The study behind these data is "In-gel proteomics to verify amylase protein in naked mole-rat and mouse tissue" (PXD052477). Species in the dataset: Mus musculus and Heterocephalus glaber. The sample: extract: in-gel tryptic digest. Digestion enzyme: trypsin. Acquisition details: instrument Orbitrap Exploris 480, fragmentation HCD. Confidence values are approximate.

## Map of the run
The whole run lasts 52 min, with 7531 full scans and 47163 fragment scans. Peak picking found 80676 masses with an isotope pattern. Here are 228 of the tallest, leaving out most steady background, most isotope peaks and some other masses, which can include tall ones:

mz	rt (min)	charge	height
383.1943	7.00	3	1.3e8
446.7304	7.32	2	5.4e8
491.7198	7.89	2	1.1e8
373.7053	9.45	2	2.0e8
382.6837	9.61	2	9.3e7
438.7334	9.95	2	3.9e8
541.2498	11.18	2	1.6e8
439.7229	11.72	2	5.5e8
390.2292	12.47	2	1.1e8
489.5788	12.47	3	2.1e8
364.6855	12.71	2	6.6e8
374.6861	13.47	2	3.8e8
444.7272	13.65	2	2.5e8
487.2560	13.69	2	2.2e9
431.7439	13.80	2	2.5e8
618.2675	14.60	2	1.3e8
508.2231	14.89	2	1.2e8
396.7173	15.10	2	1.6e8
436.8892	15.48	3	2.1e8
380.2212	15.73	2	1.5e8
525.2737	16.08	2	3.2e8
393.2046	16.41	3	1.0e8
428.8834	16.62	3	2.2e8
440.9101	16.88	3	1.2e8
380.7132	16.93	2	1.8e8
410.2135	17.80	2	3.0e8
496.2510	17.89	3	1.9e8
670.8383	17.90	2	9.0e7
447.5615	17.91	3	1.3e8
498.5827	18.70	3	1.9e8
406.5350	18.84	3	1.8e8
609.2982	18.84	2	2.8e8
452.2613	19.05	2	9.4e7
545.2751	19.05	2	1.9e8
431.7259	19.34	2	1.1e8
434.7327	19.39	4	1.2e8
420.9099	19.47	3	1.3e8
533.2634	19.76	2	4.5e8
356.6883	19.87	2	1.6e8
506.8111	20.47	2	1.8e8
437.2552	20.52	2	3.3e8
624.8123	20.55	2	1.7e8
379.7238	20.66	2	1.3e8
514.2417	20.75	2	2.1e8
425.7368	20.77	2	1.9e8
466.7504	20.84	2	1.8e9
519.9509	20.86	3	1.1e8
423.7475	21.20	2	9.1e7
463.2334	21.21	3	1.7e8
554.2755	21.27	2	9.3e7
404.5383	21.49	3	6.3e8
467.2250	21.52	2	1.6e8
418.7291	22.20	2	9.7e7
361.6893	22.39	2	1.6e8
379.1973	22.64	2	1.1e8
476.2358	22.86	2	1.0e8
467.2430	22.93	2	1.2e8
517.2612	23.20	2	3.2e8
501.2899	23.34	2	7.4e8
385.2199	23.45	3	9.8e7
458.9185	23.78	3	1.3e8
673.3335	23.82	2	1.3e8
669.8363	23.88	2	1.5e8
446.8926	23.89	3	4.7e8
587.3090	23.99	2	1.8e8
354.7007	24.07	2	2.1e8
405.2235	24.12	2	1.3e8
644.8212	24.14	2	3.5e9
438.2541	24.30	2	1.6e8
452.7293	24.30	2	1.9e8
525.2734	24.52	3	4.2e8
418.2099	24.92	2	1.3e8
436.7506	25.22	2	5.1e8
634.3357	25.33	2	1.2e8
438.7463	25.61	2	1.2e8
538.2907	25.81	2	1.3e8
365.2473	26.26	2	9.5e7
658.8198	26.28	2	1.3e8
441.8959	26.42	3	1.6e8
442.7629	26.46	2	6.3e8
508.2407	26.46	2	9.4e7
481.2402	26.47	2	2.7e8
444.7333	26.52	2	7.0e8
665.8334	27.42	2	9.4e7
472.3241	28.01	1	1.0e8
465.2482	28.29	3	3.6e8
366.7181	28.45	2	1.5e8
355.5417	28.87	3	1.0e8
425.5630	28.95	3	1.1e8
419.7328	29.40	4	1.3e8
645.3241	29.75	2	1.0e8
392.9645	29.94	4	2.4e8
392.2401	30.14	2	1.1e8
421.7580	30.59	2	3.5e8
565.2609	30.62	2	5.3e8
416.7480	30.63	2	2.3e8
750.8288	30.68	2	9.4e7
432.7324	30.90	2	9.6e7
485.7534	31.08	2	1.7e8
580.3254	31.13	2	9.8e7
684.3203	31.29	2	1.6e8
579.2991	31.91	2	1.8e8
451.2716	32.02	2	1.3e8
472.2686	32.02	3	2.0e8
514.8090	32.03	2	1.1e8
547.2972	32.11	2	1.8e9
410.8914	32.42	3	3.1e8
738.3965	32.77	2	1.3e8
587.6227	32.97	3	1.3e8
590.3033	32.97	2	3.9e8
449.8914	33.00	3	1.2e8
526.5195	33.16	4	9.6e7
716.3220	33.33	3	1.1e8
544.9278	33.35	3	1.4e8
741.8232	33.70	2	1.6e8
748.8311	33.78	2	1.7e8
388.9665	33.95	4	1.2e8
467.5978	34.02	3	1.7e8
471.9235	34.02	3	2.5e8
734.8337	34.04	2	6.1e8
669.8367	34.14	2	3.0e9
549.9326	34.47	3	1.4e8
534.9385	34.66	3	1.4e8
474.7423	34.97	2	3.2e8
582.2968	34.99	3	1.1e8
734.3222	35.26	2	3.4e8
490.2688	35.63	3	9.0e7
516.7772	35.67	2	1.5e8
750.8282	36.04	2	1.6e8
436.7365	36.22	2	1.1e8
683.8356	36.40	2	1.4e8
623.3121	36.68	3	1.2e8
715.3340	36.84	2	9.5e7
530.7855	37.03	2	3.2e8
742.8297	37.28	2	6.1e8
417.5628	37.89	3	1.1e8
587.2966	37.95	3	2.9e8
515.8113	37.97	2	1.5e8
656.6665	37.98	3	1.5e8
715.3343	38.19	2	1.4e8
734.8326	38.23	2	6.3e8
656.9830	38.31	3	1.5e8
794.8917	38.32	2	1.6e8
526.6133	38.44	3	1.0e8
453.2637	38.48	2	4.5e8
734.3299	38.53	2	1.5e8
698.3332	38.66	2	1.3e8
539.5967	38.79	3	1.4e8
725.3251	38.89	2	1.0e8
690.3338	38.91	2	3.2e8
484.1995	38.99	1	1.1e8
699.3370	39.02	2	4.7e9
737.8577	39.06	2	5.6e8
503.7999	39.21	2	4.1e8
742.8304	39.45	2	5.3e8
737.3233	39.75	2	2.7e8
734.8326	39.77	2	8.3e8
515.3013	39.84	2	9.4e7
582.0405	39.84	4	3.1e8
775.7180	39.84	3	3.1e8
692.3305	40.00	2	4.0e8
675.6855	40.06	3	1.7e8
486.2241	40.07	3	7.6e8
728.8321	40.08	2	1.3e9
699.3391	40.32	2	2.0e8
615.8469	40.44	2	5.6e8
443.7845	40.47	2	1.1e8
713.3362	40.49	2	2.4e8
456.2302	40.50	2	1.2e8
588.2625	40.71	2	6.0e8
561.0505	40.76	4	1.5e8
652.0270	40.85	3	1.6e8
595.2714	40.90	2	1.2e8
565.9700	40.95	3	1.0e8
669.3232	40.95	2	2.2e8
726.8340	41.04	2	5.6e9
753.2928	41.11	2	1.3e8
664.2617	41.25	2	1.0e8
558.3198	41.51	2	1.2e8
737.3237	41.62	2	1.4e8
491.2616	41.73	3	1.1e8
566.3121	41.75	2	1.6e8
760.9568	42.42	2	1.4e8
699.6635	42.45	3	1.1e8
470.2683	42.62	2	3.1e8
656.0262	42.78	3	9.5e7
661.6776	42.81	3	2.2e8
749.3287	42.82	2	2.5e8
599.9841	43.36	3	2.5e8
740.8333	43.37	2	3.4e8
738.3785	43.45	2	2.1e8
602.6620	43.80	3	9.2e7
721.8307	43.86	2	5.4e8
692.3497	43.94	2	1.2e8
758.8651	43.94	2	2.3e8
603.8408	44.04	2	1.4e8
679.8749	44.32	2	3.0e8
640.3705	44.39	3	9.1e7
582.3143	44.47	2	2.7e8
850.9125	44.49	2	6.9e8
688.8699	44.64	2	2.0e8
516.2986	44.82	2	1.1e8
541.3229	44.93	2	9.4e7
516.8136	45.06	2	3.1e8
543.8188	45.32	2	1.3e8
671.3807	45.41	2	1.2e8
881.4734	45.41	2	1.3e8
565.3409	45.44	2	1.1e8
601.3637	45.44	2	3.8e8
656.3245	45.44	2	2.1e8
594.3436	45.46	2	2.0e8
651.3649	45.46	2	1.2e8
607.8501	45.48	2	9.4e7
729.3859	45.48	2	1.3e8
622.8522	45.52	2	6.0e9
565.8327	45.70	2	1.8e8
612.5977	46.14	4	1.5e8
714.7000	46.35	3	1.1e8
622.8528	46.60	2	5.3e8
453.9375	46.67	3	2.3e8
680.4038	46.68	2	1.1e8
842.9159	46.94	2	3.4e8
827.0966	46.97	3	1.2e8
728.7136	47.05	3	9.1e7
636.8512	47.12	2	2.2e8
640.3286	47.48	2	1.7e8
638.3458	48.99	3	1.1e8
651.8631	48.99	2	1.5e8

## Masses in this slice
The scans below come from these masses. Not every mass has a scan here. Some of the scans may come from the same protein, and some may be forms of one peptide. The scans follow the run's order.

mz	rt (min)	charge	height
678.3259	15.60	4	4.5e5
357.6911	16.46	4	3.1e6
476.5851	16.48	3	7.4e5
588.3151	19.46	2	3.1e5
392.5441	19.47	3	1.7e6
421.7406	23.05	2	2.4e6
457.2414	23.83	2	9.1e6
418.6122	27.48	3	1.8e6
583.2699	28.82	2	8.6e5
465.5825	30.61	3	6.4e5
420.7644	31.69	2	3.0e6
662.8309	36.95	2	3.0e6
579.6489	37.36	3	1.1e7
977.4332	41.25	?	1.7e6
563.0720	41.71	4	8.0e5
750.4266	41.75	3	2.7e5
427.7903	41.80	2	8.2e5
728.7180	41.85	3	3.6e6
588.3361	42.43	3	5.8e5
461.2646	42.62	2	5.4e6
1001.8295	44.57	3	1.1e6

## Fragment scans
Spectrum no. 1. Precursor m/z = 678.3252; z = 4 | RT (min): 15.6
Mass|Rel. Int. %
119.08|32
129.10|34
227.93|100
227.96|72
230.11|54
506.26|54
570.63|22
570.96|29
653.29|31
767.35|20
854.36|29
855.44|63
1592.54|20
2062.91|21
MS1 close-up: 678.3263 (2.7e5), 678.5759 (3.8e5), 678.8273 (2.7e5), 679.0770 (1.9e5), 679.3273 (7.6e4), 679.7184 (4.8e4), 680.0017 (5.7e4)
Assigned peaks:
  506.26 y5
  653.29 y6
  767.35 y7
  854.36 y8
  230.11 b2
  855.44 b14^2
  570.63 b14^3
  129.10 y1-H2O
  570.96 b14^3 isotope
Top hit: TQQLDKKPDREEIQM[Oxidation]SNM[Oxidation]GSNTK
Match probability: 90%
Competing matches: none found
Source protein: Catenin delta-1 (GW7_11191, G5AMQ9, Heterocephalus glaber)

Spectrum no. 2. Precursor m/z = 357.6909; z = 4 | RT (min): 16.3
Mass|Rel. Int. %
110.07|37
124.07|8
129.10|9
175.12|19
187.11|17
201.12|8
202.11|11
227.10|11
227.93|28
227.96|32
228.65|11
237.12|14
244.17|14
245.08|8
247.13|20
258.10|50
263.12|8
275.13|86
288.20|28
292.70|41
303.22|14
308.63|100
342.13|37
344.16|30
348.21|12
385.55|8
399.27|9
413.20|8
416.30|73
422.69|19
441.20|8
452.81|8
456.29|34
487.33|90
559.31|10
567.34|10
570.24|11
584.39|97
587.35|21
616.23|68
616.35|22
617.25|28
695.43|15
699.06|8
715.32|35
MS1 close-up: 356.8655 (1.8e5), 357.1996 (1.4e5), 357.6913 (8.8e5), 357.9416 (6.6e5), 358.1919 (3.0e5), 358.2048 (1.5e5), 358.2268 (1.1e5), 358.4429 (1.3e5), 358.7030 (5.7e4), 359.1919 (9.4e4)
Assigned peaks:
  303.22 y2
  416.30 y3
  487.33 y4
  584.39 y5
  292.70 y5^2
  275.13 b2
  308.63 b5^2
  715.32 b6
  422.69 b7^2
  129.10 y1-H2O
  399.27 y3-NH3
  695.43 y6-H2O
  348.21 y6-H2O^2
  247.13 a2
  227.10 internal PE
  245.08 internal ED
  342.13 internal PED
  441.20 internal PEDV
  570.24 internal PEDVE
  110.07 imm. H
Top hit: HHPEDVEPALRK
Match probability: 99%
Competing matches: none found
Source protein: Aldo-keto reductase family 1 member A1 (Akr1a1, G5AX38, Heterocephalus glaber)

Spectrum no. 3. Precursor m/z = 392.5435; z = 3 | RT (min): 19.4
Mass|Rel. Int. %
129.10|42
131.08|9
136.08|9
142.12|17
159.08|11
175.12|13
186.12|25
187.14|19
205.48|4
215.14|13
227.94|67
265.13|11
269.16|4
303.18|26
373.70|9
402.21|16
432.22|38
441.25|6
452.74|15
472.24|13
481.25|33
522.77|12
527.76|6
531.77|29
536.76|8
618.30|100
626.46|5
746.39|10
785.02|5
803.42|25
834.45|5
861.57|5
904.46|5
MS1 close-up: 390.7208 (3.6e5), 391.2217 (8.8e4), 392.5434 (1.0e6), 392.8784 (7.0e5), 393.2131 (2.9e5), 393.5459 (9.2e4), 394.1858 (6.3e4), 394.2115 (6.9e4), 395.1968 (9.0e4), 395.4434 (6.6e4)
Assigned peaks:
  175.12 y1
  303.18 y3
  432.22 y4
  618.30 y5
  746.39 y6
  373.70 y6^2
  803.42 y7
  402.21 y7^2
  904.46 y8
  452.74 y8^2
  481.25 y9^2
  531.77 y10^2
  215.14 b2
  472.24 y9-H2O^2
  522.77 y10-H2O^2
  187.14 a2
  131.08 internal TG-CO
  159.08 internal TG
  186.12 internal GK
Top hit: LTGTGKWEGAR
Match probability: 99%
Competing matches: none found
Source protein: Flavin-containing monooxygenase (Fmo1, A0AAX6QYA7, Heterocephalus glaber)

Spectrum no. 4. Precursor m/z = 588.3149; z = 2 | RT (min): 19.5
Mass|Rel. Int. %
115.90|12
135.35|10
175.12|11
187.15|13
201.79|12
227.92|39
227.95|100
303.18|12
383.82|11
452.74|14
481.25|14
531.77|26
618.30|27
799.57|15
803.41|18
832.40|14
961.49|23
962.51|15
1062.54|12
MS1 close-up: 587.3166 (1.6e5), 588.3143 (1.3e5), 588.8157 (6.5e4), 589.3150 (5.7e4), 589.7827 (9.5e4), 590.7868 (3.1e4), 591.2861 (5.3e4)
Same neutral mass as scan 3, in a different charge state and at about the same time. Recurring here: scan 3's y1, y3, y5, y7, y8^2, y9^2 and y10^2.
Assigned peaks:
  175.12 y1
  303.18 y3
  618.30 y5
  803.41 y7
  452.74 y8^2
  961.49 y9
  481.25 y9^2
  1062.54 y10
  531.77 y10^2
  187.15 a2
Top hit: LTGTGKWEGAR
Match probability: 99%
Competing matches: none found
Source protein: Flavin-containing monooxygenase (Fmo1, A0AAX6QYA7, Heterocephalus glaber)

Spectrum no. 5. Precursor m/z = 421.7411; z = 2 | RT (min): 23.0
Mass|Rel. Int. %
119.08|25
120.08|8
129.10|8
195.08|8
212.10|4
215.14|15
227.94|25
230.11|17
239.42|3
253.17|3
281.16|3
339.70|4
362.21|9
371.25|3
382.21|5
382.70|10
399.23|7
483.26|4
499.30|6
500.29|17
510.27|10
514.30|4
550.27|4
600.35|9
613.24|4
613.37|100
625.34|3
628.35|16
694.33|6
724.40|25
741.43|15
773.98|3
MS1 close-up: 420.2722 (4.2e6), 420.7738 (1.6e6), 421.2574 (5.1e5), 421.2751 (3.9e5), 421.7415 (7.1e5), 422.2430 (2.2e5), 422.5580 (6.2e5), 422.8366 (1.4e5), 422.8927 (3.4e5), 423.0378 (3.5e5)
Assigned peaks:
  215.14 y2
  500.29 y4
  613.37 y5
  741.43 y6
  230.11 b2
  499.30 b4
  628.35 b5
  483.26 y4-NH3
  724.40 y6-NH3
  362.21 y6-H2O^2
  212.10 b2-H2O
  600.35 a5
  399.23 internal LRE
Top hit: TQLREPV
Match probability: 99%
Competing matches: none found
Source protein: Flavin-containing monooxygenase (Fmo1, A0AAX6QYA7, Heterocephalus glaber)

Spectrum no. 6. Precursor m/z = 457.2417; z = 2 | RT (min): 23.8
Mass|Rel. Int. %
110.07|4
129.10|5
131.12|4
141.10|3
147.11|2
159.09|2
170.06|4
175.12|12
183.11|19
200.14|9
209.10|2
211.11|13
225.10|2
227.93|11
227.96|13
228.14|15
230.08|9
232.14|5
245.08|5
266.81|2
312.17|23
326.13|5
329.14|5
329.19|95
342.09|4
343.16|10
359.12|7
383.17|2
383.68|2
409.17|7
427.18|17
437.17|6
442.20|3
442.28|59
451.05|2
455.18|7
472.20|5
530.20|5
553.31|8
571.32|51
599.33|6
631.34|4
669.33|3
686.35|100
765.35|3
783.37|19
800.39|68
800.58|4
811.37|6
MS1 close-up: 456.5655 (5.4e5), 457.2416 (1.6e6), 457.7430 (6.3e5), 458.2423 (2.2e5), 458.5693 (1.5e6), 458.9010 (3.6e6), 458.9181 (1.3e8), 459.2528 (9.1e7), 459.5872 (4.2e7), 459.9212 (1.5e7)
Assigned peaks:
  175.12 y1
  232.14 y2
  329.19 y3
  442.28 y4
  571.32 y5
  686.35 y6
  800.39 y7
  228.14 b2
  343.16 b3
  472.20 b4
  312.17 y3-NH3
  553.31 y5-H2O
  783.37 y7-NH3
  211.11 b2-NH3
  326.13 b3-NH3
  455.18 b4-NH3
  200.14 a2
  230.08 internal ND
  245.08 internal DE
  359.12 internal NDE
Top hit: LNDELPGR
Match probability: 99%
Competing matches: none found
Source protein: Flavin-containing monooxygenase (Fmo1, A0AAX6QYA7, Heterocephalus glaber)

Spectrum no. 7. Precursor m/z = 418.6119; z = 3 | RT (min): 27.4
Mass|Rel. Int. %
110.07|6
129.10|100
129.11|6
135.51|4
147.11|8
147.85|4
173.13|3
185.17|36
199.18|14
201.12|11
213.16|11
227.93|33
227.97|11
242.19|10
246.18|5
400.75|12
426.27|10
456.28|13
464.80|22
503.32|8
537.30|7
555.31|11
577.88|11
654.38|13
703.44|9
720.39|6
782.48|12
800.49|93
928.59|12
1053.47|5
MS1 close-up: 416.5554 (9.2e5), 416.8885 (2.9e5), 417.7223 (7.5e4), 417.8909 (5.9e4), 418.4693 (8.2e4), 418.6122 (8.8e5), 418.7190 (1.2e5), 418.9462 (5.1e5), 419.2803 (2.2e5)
Assigned peaks:
  147.11 y1
  246.18 y2
  503.32 y4
  703.44 y6
  800.49 y7
  400.75 y7^2
  928.59 y8
  464.80 y8^2
  577.88 y10^2
  213.16 b2
  129.10 y1-H2O
  782.48 y7-H2O
  456.28 y8-NH3^2
  185.17 a2
  173.13 internal SI-CO
  201.12 internal SI
  242.19 internal IK
  555.31 internal PSIKE
  654.38 internal PSIKEV
Top hit: VLIKPSIKEVK
Match probability: 99%
Competing matches: none found
Source protein: Flavin-containing monooxygenase (Fmo1, A0AAX6QYA7, Heterocephalus glaber)

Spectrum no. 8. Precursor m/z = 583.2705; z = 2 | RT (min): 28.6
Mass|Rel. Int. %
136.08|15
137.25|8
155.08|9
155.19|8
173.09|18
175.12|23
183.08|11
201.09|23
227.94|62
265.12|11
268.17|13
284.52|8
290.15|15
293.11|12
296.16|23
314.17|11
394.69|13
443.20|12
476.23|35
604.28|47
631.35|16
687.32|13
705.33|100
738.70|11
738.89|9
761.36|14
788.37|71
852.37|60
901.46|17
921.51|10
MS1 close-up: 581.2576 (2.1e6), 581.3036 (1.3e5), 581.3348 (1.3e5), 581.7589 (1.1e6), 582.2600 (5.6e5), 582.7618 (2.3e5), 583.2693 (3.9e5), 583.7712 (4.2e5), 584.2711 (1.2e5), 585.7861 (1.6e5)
Assigned peaks:
  175.12 y1
  290.15 y2
  476.23 y3
  604.28 y4
  705.33 y5
  852.37 y6
  201.09 b2
  314.17 b3
  687.32 y5-H2O
  788.37 y6-CH4SO
  183.08 b2-H2O
  296.16 b3-H2O
  443.20 b4-H2O
  173.09 a2
Top hit: EAIM[Oxidation]TQWDR
Match probability: 99%
Competing matches: none found
Source protein: Flavin-containing monooxygenase (Fmo1, A0AAX6QYA7, Heterocephalus glaber)

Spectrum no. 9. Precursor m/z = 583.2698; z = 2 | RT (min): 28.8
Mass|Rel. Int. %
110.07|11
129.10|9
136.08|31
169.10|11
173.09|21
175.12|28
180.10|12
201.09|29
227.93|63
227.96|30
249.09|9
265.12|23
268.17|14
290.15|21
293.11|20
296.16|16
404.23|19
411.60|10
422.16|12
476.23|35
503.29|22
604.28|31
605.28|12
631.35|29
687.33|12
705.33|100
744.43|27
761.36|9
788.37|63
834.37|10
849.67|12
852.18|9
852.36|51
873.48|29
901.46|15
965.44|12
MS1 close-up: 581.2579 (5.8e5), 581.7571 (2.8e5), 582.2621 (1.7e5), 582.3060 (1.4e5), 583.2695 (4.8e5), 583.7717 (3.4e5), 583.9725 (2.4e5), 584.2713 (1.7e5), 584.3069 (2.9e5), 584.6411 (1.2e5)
Same precursor as scan 8 and at about the same time. Shared peaks include that scan's b2, y1, y2, y3, y4, y5 and y6.
Assigned peaks:
  175.12 y1
  290.15 y2
  476.23 y3
  604.28 y4
  705.33 y5
  852.36 y6
  201.09 b2
  788.37 y6-CH4SO
  901.46 y7-CH4SO
  296.16 b3-H2O
  173.09 a2
Top hit: EAIM[Oxidation]TQWDR
Match probability: 99%
Competing matches: none found
Source protein: Flavin-containing monooxygenase (Fmo1, A0AAX6QYA7, Heterocephalus glaber)
Further peaks fit a co-eluting peptide: YEELQVTAGR (2+, m/z 583.30): b2 293.11, y4 404.23, b3 422.16, y5 503.29, y6 631.35, y7 744.43, y8 873.48

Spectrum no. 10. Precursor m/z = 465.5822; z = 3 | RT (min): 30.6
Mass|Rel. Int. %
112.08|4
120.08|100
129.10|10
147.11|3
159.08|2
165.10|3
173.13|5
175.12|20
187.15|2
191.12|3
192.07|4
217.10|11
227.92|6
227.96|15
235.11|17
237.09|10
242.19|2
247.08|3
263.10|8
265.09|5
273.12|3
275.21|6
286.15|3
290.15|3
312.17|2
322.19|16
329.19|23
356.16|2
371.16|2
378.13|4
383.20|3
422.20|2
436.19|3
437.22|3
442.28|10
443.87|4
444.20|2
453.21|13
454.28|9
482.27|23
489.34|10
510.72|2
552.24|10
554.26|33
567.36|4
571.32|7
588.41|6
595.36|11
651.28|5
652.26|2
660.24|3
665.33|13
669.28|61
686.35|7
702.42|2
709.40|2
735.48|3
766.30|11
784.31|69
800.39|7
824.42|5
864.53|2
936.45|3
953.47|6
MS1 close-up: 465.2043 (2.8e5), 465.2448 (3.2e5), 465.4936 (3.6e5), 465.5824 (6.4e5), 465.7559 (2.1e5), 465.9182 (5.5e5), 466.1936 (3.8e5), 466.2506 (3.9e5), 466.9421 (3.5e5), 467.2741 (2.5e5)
Compared with scan 6, the neutral mass is about 481.26 Da heavier. The peaks in common include that scan's y1, y3, y4, y5, y6 and y7. Shifted by that mass: scan 6's b2 to 709.40 (b6 here), b3 to 824.42 (b7 here), b4 to 953.47 (b8 here).
Assigned peaks:
  175.12 y1
  329.19 y3
  165.10 y3^2
  442.28 y4
  571.32 y5
  686.35 y6
  800.39 y7
  286.15 b2
  383.20 b3
  482.27 b4
  595.36 b5
  709.40 b6
  824.42 b7
  953.47 b8
  312.17 y3-NH3
  936.45 b8-NH3
  454.28 a4
  567.36 a5
Top hit: REPVLNDELPGR
Match probability: 90%
Competing matches: none found
Source protein: Flavin-containing monooxygenase (Fmo1, A0AAX6QYA7, Heterocephalus glaber)

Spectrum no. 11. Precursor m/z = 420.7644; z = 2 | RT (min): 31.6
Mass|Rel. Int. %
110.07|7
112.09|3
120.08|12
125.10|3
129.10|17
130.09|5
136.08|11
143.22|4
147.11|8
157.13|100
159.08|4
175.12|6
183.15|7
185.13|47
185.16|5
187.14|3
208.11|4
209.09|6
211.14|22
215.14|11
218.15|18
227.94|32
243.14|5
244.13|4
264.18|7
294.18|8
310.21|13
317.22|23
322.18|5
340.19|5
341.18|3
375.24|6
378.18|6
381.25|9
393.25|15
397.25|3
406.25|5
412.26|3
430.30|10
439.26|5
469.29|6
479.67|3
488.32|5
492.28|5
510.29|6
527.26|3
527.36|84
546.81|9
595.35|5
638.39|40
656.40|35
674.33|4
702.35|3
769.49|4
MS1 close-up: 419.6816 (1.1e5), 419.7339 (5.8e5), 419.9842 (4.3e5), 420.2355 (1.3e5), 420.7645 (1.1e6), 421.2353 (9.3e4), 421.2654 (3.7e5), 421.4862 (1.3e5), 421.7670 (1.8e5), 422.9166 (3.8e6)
Assigned peaks:
  147.11 y1
  218.15 y2
  317.22 y3
  430.30 y4
  527.36 y5
  264.18 y5^2
  656.40 y6
  769.49 y7
  185.13 b2
  129.10 y1-H2O
  130.09 y1-NH3
  638.39 y6-H2O
  157.13 a2
  183.15 internal PL-CO
  211.14 internal PL
  215.14 internal LE-CO
  243.14 internal LE
  310.21 internal PLV
  322.18 internal LEP-H2O
  340.19 internal LEP
  381.25 internal PLVA
Top hit: ALEPLVAK
Match probability: 99%
Competing matches: none found
Source protein: Aldo-keto reductase family 1 member A1 (Akr1a1, G5AX38, Heterocephalus glaber)

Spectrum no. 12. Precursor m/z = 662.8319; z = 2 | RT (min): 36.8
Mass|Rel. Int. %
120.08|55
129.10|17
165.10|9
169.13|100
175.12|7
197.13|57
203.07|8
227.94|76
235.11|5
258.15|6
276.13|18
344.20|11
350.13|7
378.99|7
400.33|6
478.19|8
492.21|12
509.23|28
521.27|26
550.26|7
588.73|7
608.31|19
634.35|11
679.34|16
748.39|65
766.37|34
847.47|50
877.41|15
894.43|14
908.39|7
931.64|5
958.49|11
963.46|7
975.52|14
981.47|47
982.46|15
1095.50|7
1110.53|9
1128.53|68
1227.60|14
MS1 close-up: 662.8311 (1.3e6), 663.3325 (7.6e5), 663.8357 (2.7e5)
Assigned peaks:
  175.12 y1
  521.27 y5
  634.35 y6
  748.39 y7
  847.47 y8
  975.52 y9
  203.07 b2
  350.13 b3
  478.19 b4
  958.49 y9-NH3
  120.08 imm. F
Top hit: SDFQVNLSSATR
Match probability: 95%
Competing matches: none found
Source protein: Catenin delta-1 (GW7_11191, G5AMQ9, Heterocephalus glaber)

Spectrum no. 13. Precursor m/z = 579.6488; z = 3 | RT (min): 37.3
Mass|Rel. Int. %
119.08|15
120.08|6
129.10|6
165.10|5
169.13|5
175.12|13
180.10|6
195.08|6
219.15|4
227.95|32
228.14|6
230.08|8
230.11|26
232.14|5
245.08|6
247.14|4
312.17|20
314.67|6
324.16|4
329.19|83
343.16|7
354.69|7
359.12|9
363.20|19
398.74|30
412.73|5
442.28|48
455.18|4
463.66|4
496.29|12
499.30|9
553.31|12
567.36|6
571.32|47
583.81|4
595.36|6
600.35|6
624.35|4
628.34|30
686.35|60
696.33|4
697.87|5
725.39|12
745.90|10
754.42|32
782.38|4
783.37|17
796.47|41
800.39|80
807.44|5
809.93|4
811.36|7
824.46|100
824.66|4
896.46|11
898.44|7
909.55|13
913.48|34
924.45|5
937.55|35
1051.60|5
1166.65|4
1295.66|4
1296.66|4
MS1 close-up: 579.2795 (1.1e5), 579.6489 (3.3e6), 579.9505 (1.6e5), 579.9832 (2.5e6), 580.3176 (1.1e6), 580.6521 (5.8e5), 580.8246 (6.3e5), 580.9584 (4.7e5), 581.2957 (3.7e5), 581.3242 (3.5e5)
Relative to scan 10, the neutral mass is about 342.20 Da heavier. Shared peaks include that scan's y1, y3, y3^2, y4, y5, y6 and y7. Shifted by that mass: scan 10's b2 to 628.34 (b5 here), b3 to 725.39 (b6 here), b4 to 824.46 (b7 here), b5 to 937.55 (b8 here), b6 to 1051.60 (b9 here).
Assigned peaks:
  175.12 y1
  232.14 y2
  329.19 y3
  165.10 y3^2
  442.28 y4
  571.32 y5
  686.35 y6
  800.39 y7
  913.48 y8
  697.87 y12^2
  754.42 y13^2
  230.11 b2
  499.30 b4
  628.34 b5
  314.67 b5^2
  725.39 b6
  363.20 b6^2
  824.46 b7
  412.73 b7^2
  937.55 b8
  1051.60 b9
  583.81 b10^2
  1295.66 b11
  312.17 y3-NH3
  553.31 y5-H2O
  782.38 y7-H2O
  783.37 y7-NH3
  896.46 y8-NH3
  745.90 y13-NH3^2
  809.93 y14-NH3^2
  807.44 b7-NH3
  796.47 a7
  909.55 a8
  228.14 internal LN
  230.08 internal ND
  245.08 internal DE
  343.16 internal LND
  359.12 internal NDE
  496.29 internal LREP
  1296.66 b11 isotope
Top hit: TQLREPVLNDELPGR
Match probability: 99%
Competing matches: none found
Source protein: Flavin-containing monooxygenase (Fmo1, A0AAX6QYA7, Heterocephalus glaber)

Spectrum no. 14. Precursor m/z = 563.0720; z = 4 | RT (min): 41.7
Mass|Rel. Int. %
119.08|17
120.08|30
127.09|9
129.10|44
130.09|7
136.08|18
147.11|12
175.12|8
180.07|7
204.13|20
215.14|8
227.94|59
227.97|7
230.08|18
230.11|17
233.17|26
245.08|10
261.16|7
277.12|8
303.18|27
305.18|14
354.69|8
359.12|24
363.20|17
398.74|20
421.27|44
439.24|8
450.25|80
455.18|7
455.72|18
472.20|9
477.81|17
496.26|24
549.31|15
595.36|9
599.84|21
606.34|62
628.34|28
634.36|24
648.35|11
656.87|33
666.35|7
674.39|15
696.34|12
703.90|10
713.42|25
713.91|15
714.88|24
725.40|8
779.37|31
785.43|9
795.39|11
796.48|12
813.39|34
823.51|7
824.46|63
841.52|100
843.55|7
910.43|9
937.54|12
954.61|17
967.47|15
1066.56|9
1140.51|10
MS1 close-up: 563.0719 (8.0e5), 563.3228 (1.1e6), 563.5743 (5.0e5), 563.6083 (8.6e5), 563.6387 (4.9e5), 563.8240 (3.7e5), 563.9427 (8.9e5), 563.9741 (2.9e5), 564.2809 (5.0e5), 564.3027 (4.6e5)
Against scan 13, this peptide measures about 512.33 Da heavier. Recurring here: scan 13's b2, b5, b6, b6^2 and b7. Shifted by that mass, divided by the ion's charge: that scan's y3 to 841.52 (y8 here), y3^2 to 421.27 (y8^2 here), y4 to 954.61 (y9 here).
Assigned peaks:
  147.11 y1
  204.13 y2
  305.18 y3
  841.52 y8
  421.27 y8^2
  954.61 y9
  477.81 y9^2
  599.84 y11^2
  656.87 y12^2
  230.11 b2
  628.34 b5
  725.40 b6
  363.20 b6^2
  824.46 b7
  129.10 y1-H2O
  130.09 y1-NH3
  823.51 y8-H2O
  648.35 y12-NH3^2
  354.69 b6-NH3^2
  796.48 a7
  359.12 internal NDE
  472.20 internal LNDE
Top hit: TQLREPVLNDELPGRIITGK
Match probability: 99%
Competing matches: none found
Source protein: Flavin-containing monooxygenase (Fmo1, A0AAX6QYA7, Heterocephalus glaber)

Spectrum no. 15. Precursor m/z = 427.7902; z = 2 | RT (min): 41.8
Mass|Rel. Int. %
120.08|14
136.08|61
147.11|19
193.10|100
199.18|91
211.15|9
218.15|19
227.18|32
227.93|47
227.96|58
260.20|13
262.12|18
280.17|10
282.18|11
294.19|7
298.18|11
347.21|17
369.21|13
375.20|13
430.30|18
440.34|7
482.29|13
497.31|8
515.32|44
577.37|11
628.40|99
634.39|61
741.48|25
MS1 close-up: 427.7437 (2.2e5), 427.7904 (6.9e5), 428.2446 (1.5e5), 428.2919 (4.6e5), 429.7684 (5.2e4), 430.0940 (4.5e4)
Assigned peaks: nothing assigned
Top hit: no confident match

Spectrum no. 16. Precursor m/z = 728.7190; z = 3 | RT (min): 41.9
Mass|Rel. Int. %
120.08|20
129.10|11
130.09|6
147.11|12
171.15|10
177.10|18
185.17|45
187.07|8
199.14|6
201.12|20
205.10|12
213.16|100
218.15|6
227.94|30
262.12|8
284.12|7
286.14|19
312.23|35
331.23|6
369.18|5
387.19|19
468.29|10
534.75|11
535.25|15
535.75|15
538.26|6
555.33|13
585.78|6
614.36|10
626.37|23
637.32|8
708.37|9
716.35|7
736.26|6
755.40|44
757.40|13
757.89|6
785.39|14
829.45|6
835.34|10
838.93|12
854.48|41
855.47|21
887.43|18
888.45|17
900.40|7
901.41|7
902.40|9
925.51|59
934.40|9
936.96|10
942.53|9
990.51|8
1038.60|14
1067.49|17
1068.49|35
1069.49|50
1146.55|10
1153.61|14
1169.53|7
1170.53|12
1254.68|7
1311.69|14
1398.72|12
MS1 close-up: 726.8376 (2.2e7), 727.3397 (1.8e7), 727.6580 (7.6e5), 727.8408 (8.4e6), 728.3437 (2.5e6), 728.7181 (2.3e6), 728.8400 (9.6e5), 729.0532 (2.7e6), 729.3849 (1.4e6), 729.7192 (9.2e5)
Assigned peaks:
  147.11 y1
  218.15 y2
  331.23 y3
  468.29 y4
  555.33 y5
  626.37 y6
  755.40 y7
  854.48 y8
  925.51 y9
  1038.60 y10
  1153.61 y11
  1254.68 y12
  1311.69 y13
  1398.72 y14
  887.43 y18^2
  936.96 y19^2
  213.16 b2
  312.23 b3
  1146.55 b12
  129.10 y1-H2O
  130.09 y1-NH3
  201.12 y2-NH3
  185.17 a2
  171.15 internal VV-CO
  199.14 internal VV
  387.19 internal GTDI
Top hit: VLVVGM[Oxidation]GNSGTDIAVEASHLAK
Match probability: 99%
Competing matches: none found
Source protein: Flavin-containing monooxygenase (Fmo1, A0AAX6QYA7, Heterocephalus glaber)

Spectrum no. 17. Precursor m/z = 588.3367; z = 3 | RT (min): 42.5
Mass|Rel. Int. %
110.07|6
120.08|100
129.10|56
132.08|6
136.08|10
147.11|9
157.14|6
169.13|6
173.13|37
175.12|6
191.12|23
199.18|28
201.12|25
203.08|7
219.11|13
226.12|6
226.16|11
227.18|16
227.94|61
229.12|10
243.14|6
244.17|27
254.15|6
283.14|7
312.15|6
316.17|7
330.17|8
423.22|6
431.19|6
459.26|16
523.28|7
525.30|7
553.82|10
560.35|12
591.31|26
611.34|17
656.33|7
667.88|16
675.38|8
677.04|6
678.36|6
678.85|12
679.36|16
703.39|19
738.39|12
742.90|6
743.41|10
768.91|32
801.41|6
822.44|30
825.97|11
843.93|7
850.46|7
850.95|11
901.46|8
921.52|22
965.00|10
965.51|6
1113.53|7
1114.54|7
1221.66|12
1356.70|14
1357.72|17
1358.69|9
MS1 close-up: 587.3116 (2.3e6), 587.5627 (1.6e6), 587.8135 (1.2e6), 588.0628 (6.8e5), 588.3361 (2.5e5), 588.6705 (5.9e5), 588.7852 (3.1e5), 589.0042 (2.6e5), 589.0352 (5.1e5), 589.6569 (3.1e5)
Assigned peaks: nothing assigned
Top hit: not identified

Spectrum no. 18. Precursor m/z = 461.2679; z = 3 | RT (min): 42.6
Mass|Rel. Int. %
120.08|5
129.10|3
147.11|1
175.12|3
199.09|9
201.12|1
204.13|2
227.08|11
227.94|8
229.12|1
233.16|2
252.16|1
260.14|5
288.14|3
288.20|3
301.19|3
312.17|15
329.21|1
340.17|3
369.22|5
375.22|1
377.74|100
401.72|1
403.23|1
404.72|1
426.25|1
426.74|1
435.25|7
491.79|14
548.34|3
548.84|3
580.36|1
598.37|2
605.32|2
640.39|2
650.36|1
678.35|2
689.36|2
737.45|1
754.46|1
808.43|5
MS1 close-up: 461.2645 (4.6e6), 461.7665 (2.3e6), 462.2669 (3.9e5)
Assigned peaks: nothing assigned
Top hit: unassigned

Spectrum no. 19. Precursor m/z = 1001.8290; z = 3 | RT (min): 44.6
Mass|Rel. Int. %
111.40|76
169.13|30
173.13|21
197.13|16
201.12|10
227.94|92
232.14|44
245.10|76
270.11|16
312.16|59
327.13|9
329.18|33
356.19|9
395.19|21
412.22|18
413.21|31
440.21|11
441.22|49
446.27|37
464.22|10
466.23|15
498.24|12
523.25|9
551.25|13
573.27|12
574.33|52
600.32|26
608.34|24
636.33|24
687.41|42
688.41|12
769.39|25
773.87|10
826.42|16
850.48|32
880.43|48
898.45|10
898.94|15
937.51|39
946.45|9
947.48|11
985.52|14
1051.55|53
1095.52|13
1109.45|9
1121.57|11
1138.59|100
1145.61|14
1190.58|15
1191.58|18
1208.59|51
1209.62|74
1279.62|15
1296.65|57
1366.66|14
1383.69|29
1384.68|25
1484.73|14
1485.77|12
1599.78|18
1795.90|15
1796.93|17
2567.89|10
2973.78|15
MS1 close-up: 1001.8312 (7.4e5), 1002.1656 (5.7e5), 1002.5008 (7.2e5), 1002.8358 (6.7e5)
Assigned peaks:
  232.14 y2
  446.27 y4
  574.33 y5
  687.41 y6
  850.48 y7
  937.51 y8
  1051.55 y9
  1138.59 y10
  1209.62 y11
  1296.65 y12
  1383.69 y13
  1484.73 y14
  1599.78 y15
  1795.90 y17
  898.45 y17^2
  201.12 b2
  329.18 b3
  573.27 b5
  769.39 b7
  826.42 b8
  1095.52 b11
  1208.59 b12
  1121.57 y10-NH3
  1279.62 y12-NH3
  1366.66 y13-NH3
  312.16 b3-NH3
  1190.58 b12-H2O
  1191.58 b12-NH3
  173.13 a2
  169.13 internal PV-CO
  197.13 internal PV
  245.10 internal PM[Oxidation]
  270.11 internal GPD
  327.13 internal GPDG
  441.22 internal PM[Oxidation]PV
  466.23 internal PVGPD
  498.24 internal PM[Oxidation]PVG
  523.25 internal PVGPDG
  898.94 y17^2 isotope
Top hit: TVQPM[Oxidation]PVGPDGLPVDTSSASNSYIQTLGR
Match probability: 99%
Competing matches: none found
Source protein: Catenin delta-1 (GW7_11191, G5AMQ9, Heterocephalus glaber)

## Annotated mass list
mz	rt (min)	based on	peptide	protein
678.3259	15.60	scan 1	TQQLDKKPDREEIQM[Oxidation]SNM[Oxidation]GSNTK	Catenin delta-1 (G5AMQ9)
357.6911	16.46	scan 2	HHPEDVEPALRK	Akr1a1
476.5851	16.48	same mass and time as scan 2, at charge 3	HHPEDVEPALRK	Akr1a1
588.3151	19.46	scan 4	LTGTGKWEGAR	Fmo1
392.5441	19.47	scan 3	LTGTGKWEGAR	Fmo1
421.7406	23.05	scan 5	TQLREPV	Fmo1
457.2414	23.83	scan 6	LNDELPGR	Fmo1
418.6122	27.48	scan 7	VLIKPSIKEVK	Fmo1
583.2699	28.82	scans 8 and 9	EAIM[Oxidation]TQWDR	Fmo1
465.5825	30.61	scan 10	REPVLNDELPGR	Fmo1
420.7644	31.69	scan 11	ALEPLVAK	Akr1a1
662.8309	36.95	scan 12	SDFQVNLSSATR	Catenin delta-1 (G5AMQ9)
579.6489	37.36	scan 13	TQLREPVLNDELPGR	Fmo1
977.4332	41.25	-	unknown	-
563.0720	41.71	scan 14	TQLREPVLNDELPGRIITGK	Fmo1
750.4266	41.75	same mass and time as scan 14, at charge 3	TQLREPVLNDELPGRIITGK	Fmo1
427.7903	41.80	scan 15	unknown	-
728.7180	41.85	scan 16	VLVVGM[Oxidation]GNSGTDIAVEASHLAK	Fmo1
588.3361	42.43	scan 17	unknown	-
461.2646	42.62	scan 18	unknown	-
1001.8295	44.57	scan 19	TVQPM[Oxidation]PVGPDGLPVDTSSASNSYIQTLGR	Catenin delta-1 (G5AMQ9)

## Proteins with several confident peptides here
- Scans 1, 12 and 19: 3 peptides of Catenin delta-1 (GW7_11191, G5AMQ9, Heterocephalus glaber). These scans cover residues 165-193, 854-865 and 883-905 of its 1044 residues.
- Scans 2 and 11: 2 peptides of Aldo-keto reductase family 1 member A1 (Akr1a1, G5AX38, Heterocephalus glaber). These scans cover residues 86-97 and 146-153 of its 325 residues.
- Scans 3, 4, 5, 6, 7, 8, 9, 10, 13, 14 and 16: 9 peptides of Flavin-containing monooxygenase (Fmo1, A0AAX6QYA7, Heterocephalus glaber). These scans cover residues 187-208, 281-311 and 479-498 of its 536 residues.